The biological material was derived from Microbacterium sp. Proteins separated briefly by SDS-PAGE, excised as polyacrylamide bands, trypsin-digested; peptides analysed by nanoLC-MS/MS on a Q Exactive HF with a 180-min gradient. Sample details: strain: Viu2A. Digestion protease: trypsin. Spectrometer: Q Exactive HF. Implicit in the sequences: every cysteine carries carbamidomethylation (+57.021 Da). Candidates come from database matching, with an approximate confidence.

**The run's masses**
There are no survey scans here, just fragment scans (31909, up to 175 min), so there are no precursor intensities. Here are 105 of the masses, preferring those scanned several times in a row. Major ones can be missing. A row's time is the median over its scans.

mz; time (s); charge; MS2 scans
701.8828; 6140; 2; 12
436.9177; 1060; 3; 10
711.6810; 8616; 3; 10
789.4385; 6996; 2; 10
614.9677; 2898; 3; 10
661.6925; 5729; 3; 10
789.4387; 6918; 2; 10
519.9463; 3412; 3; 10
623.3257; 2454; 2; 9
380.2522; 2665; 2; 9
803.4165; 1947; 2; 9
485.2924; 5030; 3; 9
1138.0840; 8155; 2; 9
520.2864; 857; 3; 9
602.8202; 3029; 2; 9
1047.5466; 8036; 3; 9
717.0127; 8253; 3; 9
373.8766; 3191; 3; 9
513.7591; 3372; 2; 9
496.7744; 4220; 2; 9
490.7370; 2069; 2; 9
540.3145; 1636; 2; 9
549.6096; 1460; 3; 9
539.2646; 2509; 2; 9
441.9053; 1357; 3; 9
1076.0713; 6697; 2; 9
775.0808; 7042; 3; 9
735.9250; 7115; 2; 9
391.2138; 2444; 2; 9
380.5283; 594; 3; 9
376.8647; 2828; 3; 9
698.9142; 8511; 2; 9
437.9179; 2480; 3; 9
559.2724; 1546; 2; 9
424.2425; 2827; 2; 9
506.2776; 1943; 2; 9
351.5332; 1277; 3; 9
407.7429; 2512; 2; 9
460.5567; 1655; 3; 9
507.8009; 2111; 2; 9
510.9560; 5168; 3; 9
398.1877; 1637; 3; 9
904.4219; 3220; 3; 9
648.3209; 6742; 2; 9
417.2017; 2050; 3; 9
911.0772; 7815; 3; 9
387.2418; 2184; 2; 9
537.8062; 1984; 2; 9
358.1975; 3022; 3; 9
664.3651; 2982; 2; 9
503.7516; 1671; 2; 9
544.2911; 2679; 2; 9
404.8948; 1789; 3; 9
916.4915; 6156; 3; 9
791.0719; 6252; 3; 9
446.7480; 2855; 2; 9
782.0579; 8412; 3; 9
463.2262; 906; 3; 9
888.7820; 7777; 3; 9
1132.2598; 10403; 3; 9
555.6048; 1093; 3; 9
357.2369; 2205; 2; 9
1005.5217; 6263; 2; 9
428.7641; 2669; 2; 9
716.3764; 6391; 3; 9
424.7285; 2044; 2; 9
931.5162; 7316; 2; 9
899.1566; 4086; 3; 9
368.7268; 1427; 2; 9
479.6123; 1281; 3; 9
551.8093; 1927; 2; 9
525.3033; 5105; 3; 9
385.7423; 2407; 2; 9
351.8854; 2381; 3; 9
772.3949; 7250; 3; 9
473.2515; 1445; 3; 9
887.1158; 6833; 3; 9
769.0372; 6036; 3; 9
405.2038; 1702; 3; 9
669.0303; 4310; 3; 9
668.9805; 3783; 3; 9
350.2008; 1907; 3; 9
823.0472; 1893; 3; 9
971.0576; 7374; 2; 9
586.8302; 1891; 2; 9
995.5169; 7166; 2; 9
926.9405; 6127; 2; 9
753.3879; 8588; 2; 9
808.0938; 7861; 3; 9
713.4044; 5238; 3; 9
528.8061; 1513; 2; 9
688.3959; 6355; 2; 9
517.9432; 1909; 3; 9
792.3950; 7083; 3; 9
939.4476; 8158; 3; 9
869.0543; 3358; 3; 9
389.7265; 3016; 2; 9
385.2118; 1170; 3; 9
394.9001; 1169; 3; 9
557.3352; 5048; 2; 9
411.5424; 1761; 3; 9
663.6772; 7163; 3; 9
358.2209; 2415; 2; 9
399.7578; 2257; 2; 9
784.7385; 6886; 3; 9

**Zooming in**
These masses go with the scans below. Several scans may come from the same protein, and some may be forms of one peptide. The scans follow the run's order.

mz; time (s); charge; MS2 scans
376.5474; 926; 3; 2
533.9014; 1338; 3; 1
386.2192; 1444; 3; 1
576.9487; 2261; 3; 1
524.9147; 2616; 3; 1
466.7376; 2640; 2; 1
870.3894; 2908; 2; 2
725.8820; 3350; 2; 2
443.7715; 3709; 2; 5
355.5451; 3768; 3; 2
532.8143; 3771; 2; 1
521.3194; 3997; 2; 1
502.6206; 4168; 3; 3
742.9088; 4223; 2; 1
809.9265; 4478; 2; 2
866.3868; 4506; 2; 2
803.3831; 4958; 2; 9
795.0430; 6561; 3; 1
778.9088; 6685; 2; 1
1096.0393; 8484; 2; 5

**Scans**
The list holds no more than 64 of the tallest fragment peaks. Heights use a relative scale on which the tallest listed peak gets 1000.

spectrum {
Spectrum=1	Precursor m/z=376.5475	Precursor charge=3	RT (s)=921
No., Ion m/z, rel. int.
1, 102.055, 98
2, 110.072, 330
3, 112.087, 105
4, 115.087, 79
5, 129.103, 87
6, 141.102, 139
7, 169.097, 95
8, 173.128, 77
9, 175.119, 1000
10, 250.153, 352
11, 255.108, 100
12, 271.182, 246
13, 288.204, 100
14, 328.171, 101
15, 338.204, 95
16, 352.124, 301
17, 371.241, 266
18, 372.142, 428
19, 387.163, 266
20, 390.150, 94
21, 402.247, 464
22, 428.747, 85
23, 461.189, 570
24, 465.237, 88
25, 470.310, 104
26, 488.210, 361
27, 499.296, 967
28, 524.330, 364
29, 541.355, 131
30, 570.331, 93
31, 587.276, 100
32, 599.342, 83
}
Peak annotations:
112.09 → imm R-NH3
175.12 → y1
255.11 → b2-NH3
271.18 → y4(2+)
338.20 → y8(3+)
371.24 → y6(2+)
387.16 → b3
428.75 → y7(2+)
488.21 → b4
524.33 → y4-NH3
541.36 → y4
587.28 → b5
Candidate: DRDTVPIRR
Confidence: very high, 99%
Other candidates: none in contention
Probable second peptide in the scan: HDHAPAPGGIR, charge 3, m/z 376.53; its peaks: y2 288.20, b3 390.15, y4 402.25, b4 461.19, y5 499.30, y6 570.33

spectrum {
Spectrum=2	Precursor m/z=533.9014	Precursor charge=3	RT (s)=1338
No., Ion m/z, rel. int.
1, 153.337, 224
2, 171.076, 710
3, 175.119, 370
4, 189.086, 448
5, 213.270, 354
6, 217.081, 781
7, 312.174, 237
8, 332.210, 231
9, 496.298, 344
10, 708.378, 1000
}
Peak annotations:
175.12 → y1
189.09 → a2
217.08 → b2
312.17 → y2
496.30 → y4
708.38 → y6
Candidate: TDEGDATSDPDAIHR
Confidence: high, 90%
Other candidates: none in contention

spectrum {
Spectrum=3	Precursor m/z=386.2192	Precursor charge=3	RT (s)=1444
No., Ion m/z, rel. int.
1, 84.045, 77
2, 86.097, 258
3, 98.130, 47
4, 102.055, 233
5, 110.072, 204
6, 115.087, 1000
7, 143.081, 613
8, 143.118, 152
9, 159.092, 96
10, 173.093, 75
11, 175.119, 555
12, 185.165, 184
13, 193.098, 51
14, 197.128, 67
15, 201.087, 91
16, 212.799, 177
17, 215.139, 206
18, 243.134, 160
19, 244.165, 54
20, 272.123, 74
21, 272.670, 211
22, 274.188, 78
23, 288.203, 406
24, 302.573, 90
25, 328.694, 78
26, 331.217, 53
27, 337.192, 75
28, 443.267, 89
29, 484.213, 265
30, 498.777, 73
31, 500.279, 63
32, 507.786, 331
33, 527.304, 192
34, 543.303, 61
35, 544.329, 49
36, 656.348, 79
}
Peak annotations:
84.05 → imm E-H2O
86.10 → imm L/I
102.06 → imm E
115.09 → a2
143.08 → b2
173.09 → internal AE-CO
175.12 → y1
201.09 → internal AE
215.14 → internal EL-CO
243.13 → internal EL
272.12 → b3
272.67 → y5(2+)
331.22 → y2
337.19 → y6(2+)
443.27 → y8(2+)
498.78 → y9-H2O(2+)
507.79 → y9(2+)
527.30 → y5-NH3
543.30 → y10(2+)
544.33 → y5
656.35 → y6-NH3
Candidate: AAELVEGGVRR
Confidence: very high, 99%
Other candidates: none in contention

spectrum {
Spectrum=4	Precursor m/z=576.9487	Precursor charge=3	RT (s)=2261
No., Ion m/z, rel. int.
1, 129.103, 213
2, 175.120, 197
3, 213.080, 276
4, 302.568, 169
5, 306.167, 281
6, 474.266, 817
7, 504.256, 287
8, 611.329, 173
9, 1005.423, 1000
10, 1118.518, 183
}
Peak annotations:
175.12 → y1
306.17 → y5(2+)
474.27 → y4
504.26 → b4
611.33 → y5
1005.42 → b9
1118.52 → b10
Candidate: RSPYPSSDDIHAVER
Confidence: high, 90%
Other candidates: none in contention

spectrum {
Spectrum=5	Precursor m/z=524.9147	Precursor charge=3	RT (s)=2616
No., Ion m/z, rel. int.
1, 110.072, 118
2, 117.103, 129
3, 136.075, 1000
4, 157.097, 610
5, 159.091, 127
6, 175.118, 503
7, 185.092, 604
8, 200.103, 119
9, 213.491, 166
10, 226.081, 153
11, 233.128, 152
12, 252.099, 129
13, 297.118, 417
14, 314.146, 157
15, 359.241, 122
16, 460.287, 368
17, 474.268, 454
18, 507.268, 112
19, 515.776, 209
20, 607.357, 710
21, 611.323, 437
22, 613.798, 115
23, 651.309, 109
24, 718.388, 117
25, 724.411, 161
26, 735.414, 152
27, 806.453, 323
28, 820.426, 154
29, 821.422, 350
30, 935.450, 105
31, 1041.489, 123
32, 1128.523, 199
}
Relative to scan 4, this peptide measures about 156.10 Da lighter. Shared peaks include scan 4's y1, y4 and y5.
Peak annotations:
110.07 → imm H
136.08 → imm Y
157.10 → a2
175.12 → y1
185.09 → b2
474.27 → y4
611.32 → y5
724.41 → y6
821.42 → y7-H2O
1041.49 → y9
1128.52 → y10
Candidate: SPYPSSDDIHAVER
Confidence: very high, 99%
Other candidates: none in contention

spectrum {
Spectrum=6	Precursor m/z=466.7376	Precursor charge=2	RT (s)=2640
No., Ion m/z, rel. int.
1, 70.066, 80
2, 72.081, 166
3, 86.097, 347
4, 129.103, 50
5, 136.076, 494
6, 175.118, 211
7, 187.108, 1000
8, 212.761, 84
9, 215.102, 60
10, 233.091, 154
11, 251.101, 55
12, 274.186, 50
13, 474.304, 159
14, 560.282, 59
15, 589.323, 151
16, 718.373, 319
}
Peak annotations:
72.08 → imm V
86.10 → imm L/I
175.12 → y1
187.11 → a2
215.10 → b2
274.19 → y2
474.30 → y4
589.32 → y5
718.37 → y6
Candidate: DVEDSIVR
Confidence: very high, 99%
Other candidates: none in contention

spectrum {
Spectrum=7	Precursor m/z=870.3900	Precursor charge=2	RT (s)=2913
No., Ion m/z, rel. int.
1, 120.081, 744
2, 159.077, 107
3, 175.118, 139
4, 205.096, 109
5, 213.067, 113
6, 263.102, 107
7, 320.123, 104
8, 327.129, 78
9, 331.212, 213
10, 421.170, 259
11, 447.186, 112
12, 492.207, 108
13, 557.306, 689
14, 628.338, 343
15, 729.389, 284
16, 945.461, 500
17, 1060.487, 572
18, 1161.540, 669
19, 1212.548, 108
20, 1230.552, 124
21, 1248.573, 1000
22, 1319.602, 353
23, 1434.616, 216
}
Peak annotations:
120.08 → imm F
159.08 → b2
175.12 → y1
205.10 → internal GF
263.10 → internal FD
320.12 → internal GFD
331.21 → y3
421.17 → b4
492.21 → b5
557.31 → y5
628.34 → y6
729.39 → y7
945.46 → y9
1060.49 → y10
1161.54 → y11
1230.55 → y12-H2O
1248.57 → y12
1319.60 → y13
1434.62 → y14
Candidate: TGFDASTDSETAPEGVR
Confidence: very high, 99%
Other candidates: none in contention

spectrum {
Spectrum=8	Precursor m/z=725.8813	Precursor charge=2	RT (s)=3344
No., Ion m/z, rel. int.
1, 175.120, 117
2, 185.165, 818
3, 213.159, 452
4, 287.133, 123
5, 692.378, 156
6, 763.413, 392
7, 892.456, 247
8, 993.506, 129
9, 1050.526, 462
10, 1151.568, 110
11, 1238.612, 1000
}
Peak annotations:
175.12 → y1
185.17 → a2
213.16 → b2
692.38 → y6
763.41 → y7
892.46 → y8
993.51 → y9
1050.53 → y10
1151.57 → y11
1238.61 → y12
Candidate: LVSTGTEATMTAIR
Confidence: very high, 99%
Other candidates: none in contention

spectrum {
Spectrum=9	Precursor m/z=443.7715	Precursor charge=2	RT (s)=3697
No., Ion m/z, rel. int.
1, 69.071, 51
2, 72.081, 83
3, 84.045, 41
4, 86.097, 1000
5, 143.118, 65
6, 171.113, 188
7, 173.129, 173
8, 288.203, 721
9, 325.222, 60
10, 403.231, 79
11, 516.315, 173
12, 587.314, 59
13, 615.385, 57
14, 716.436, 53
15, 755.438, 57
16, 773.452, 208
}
Peak annotations:
72.08 → imm V
86.10 → imm L/I
143.12 → a2
171.11 → b2
288.20 → y2
403.23 → y3
516.32 → y4
615.39 → y5
716.44 → y6
755.44 → y7-H2O
773.45 → y7
Candidate: IGTVIDLR
Confidence: very high, 99%
Other candidates: none in contention

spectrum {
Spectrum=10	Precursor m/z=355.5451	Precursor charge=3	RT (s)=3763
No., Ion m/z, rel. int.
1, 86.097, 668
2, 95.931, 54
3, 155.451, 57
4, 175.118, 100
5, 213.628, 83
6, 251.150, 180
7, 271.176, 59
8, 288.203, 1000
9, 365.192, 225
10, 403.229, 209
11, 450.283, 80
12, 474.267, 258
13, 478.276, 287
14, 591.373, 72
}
Peak annotations:
86.10 → imm L/I
175.12 → y1
251.15 → b2
271.18 → y2-NH3
288.20 → y2
365.19 → b4
403.23 → y3
450.28 → a5
474.27 → y4
478.28 → b5
Candidate: IHGGLLADLR
Confidence: very high, 99%
Other candidates: none in contention

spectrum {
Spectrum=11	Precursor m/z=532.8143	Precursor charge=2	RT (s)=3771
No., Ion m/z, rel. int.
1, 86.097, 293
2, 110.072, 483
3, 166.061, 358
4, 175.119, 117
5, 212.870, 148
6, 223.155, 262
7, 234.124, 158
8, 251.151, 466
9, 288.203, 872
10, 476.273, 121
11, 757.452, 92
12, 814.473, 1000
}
Same neutral mass as scan 10, at another charge and at about the same time. Recurring here: scan 10's b2, y1 and y2.
Peak annotations:
86.10 → imm L/I
110.07 → imm H
175.12 → y1
223.16 → a2
251.15 → b2
288.20 → y2
476.27 → y9(2+)
757.45 → y7
814.47 → y8
Candidate: IHGGLLADLR
Confidence: very high, 99%
Other candidates: none in contention

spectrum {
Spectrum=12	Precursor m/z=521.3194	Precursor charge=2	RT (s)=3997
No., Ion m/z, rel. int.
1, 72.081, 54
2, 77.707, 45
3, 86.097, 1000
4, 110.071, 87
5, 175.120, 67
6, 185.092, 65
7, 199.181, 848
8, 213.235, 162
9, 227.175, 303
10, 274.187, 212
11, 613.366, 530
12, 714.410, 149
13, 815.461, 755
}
Peak annotations:
72.08 → imm V
86.10 → imm L/I
175.12 → y1
199.18 → a2
227.18 → b2
274.19 → y2
613.37 → y5
714.41 → y6
815.46 → y7
Candidate: LLTTPLEVR
Confidence: very high, 99%
Other candidates: none in contention

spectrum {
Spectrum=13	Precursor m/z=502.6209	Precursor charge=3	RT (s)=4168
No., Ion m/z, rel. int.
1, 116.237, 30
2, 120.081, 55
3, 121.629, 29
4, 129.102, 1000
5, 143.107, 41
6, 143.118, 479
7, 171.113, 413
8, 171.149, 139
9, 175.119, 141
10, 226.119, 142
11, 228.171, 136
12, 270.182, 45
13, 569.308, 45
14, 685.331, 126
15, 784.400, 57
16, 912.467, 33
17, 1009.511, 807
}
Peak annotations:
120.08 → imm F
143.12 → a2
171.11 → b2
175.12 → y1
226.12 → y3(2+)
228.17 → internal VK
270.18 → b3
569.31 → y9(2+)
685.33 → y5
784.40 → y6
912.47 → y7
1009.51 → y8
Candidate: VAVVKPQVSFFER
Confidence: very high, 99%
Other candidates: none in contention

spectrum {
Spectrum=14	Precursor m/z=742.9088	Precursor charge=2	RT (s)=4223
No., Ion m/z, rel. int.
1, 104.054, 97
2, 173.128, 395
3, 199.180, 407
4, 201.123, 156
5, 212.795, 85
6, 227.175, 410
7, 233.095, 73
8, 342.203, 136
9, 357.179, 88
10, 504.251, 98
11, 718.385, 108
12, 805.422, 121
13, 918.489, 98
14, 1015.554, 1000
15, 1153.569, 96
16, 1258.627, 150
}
Peak annotations:
173.13 → internal LS-CO
199.18 → a2
201.12 → internal LS
227.18 → b2
342.20 → b3
357.18 → internal LDQ
504.25 → y5
718.39 → y7
805.42 → y8
918.49 → y9
1015.55 → y10
1258.63 → y12
Candidate: ILDQPLSTLSGGQR
Confidence: very high, 99%
Other candidates: none in contention

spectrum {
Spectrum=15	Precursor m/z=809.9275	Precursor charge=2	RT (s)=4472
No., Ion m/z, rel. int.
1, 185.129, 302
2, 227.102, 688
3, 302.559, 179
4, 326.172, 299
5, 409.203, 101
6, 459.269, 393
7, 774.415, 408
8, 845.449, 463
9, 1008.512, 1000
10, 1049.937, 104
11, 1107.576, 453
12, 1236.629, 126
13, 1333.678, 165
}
Peak annotations:
185.13 → b2
227.10 → internal PE
326.17 → internal PEV
459.27 → y5
774.42 → b7
845.45 → b8
1008.51 → y10
1107.58 → y11
1236.63 → y12
1333.68 → y13
Candidate: LATPEVYATVDAAAAR
Confidence: very high, 99%
Other candidates: none in contention

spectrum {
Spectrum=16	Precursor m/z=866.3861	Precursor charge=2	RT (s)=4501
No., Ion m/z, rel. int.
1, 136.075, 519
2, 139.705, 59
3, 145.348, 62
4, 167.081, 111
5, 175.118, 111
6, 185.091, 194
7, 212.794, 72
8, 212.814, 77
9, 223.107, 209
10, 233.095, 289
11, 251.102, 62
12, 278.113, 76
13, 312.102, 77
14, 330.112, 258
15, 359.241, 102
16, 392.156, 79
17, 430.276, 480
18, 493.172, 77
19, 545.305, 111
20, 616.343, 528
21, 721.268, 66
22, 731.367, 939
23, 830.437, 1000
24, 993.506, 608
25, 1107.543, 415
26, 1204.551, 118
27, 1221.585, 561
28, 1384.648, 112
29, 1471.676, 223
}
Peak annotations:
136.08 → imm Y
175.12 → y1
223.11 → internal SY-CO
233.10 → a2
251.10 → internal SY
278.11 → internal YN
330.11 → b3-H2O
359.24 → y3
392.16 → internal YNN
430.28 → y4
493.17 → b4-H2O
545.31 → y5
616.34 → y6
721.27 → b6-H2O
731.37 → y7
830.44 → y8
993.51 → y9
1107.54 → y10
1204.55 → y11-NH3
1221.59 → y11
1384.65 → y12
1471.68 → y13
Candidate: EMSYNNYVDADAALR
Confidence: very high, 99%
Other candidates: none in contention

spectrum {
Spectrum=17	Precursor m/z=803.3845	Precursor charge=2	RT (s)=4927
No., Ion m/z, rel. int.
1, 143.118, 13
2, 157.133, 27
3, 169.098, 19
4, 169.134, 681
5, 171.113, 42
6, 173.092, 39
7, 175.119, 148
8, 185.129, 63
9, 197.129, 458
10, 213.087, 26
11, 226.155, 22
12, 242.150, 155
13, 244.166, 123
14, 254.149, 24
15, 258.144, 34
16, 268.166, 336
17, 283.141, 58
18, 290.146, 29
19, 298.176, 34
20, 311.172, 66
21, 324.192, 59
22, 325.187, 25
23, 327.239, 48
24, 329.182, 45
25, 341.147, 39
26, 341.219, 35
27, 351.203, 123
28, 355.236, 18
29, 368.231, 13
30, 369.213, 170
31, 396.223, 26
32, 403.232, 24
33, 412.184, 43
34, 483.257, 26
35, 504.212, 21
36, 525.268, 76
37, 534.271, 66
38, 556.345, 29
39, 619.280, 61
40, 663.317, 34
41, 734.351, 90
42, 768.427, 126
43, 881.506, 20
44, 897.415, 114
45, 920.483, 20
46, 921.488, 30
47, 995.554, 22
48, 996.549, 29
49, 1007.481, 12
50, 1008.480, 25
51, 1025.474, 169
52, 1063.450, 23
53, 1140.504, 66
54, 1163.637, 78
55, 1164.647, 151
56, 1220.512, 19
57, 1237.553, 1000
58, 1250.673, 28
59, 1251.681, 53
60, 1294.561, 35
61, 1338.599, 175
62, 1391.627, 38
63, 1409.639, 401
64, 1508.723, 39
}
Peak annotations:
143.12 → internal VA-CO
169.13 → a2
171.11 → internal VA
173.09 → internal AT
175.12 → y1
197.13 → b2
213.09 → internal PD
268.17 → b3
290.15 → y2
341.15 → internal PDQ
341.22 → a4
351.20 → b4-H2O
369.21 → b4
403.23 → y3
504.21 → internal PDQY
534.27 → y4
619.28 → y10(2+)
663.32 → y5
734.35 → y6
897.42 → y7
1025.47 → y8
1140.50 → y9
1237.55 → y10
1338.60 → y11
1391.63 → y12-H2O
1409.64 → y12
Candidate: PVATPDQYAEMLDR
Confidence: very high, 99%
Other candidates: none in contention

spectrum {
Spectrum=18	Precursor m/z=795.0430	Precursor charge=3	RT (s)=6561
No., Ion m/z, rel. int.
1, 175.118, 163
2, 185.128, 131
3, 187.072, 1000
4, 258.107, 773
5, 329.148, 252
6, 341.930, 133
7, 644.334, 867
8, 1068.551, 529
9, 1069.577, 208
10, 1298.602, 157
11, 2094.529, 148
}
Peak annotations:
175.12 → y1
185.13 → internal AI
187.07 → b2
258.11 → b3
329.15 → b4
644.33 → y4
1068.55 → y8
1298.60 → y10
Candidate: DAAAIDDADKVDDPDVLPWWR
Confidence: high, 90%
Other candidates: none in contention

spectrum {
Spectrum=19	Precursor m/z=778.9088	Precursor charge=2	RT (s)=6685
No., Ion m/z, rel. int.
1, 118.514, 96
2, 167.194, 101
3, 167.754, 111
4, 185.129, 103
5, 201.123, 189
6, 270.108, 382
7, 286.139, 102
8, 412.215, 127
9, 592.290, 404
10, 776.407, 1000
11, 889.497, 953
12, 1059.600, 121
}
Peak annotations:
185.13 → internal IA
201.12 → a2
270.11 → internal GPD
286.14 → b3
592.29 → y5
776.41 → y7
889.50 → y8
1059.60 → y10
Candidate: DLGPDGLIAICLSGR
Confidence: high, 90%
Other candidates: none in contention

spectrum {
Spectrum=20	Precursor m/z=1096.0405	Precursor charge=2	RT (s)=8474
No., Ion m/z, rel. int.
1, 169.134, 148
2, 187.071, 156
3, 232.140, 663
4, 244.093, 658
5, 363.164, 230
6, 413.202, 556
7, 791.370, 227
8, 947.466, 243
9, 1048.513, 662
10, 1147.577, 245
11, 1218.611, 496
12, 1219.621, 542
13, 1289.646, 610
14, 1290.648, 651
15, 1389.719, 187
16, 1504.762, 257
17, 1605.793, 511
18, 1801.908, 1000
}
Peak annotations:
187.07 → b2
232.14 → y2
244.09 → b3
413.20 → internal PVTD
791.37 → y7
947.47 → y9
1048.51 → y10
1147.58 → y11
1218.61 → y12
1219.62 → y12 iso1
1289.65 → y13
1290.65 → y13 iso1
Candidate: DAGFPVTDVAAVTGVAEMLDGR
Confidence: high, 90%
Other candidates: none in contention

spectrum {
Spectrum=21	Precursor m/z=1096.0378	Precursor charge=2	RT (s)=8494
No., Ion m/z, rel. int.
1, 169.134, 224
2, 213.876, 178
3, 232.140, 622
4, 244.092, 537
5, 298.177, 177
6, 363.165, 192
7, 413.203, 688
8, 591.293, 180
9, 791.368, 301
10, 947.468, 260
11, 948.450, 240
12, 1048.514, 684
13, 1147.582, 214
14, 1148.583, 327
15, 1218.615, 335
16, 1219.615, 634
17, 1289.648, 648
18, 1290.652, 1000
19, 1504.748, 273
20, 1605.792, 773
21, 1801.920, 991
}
Same precursor as scan 20 and at about the same time. Recurring here: scan 20's b3, y2, y7, y9, y10, y11, y12 and y13.
Peak annotations:
232.14 → y2
244.09 → b3
298.18 → internal PVT
413.20 → internal PVTD
591.29 → y5
791.37 → y7
947.47 → y9
1048.51 → y10
1147.58 → y11
1218.62 → y12
1289.65 → y13
1290.65 → y13 iso1
Candidate: DAGFPVTDVAAVTGVAEMLDGR
Confidence: high, 90%
Other candidates: none in contention

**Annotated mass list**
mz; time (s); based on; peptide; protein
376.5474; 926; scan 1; DRDTVPIRR; purH
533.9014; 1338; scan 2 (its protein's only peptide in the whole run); TDEGDATSDPDAIHR; hrpA (rests on one peptide)
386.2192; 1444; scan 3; AAELVEGGVRR; Mandelate racemase/muconate lactonizing enzyme family protein (A0ACD4B9G3)
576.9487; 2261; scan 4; RSPYPSSDDIHAVER; Beta-glucosidase (A0AAD3X0G4)
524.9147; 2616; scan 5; SPYPSSDDIHAVER; Beta-glucosidase (A0AAD3X0G4)
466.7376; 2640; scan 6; DVEDSIVR; DNA translocase FtsK (A0AAJ5SEI1)
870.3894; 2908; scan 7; TGFDASTDSETAPEGVR; Pseudouridine synthase (A0AAD3X8E8)
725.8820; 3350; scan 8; LVSTGTEATMTAIR; hemL
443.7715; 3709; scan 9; IGTVIDLR; Tyrosine-protein phosphatase (A0AAD3ZYV8)
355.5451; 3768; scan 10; IHGGLLADLR; purH
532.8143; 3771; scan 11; IHGGLLADLR; purH
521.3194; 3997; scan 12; LLTTPLEVR; Mandelate racemase/muconate lactonizing enzyme family protein (A0ACD4B9G3)
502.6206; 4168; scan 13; VAVVKPQVSFFER; pyrF
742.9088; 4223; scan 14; ILDQPLSTLSGGQR; ABC-F family ATP-binding cassette domain-containing protein (A0AAJ6AQM1)
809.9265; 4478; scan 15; LATPEVYATVDAAAAR; hemL
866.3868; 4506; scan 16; EMSYNNYVDADAALR; purH
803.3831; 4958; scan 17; PVATPDQYAEMLDR; fbaA
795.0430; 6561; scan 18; DAAAIDDADKVDDPDVLPWWR; DNA translocase FtsK (A0AAJ5SEI1)
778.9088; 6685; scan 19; DLGPDGLIAICLSGR; trpB
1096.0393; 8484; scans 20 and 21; DAGFPVTDVAAVTGVAEMLDGR; purH

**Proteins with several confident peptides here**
- Scans 1, 10, 11, 16, 20 and 21: 4 peptides of Bifunctional phosphoribosylaminoimidazolecarboxamide formyltransferase/IMP cyclohydrolase (purH, A0ACD4B8Z2, Microbacterium maritypicum). These scans cover residues 13-21, 58-79, 87-96 and 261-275 of its 535 residues.
- Scans 3 and 12: 2 peptides of Mandelate racemase/muconate lactonizing enzyme family protein (NMQ05_06040, A0ACD4B9G3, Microbacterium maritypicum). These scans cover residues 170-180 and 350-358 of its 386 residues.
- Scans 4 and 5: 2 peptides of Beta-glucosidase (F6W70_11570, A0AAD3X0G4, Microbacterium maritypicum). These scans cover residues 330-344 of its 479 residues.
- Scans 6 and 18: 2 peptides of DNA translocase FtsK (PWF71_09565, A0AAJ5SEI1, Microbacterium maritypicum). These scans cover residues 249-269 and 653-660 of its 911 residues.
- Scans 8 and 15: 2 peptides of Glutamate-1-semialdehyde 2,1-aminomutase (hemL, A0AAD3X307, Microbacterium maritypicum). These scans cover residues 117-130 and 325-340 of its 440 residues.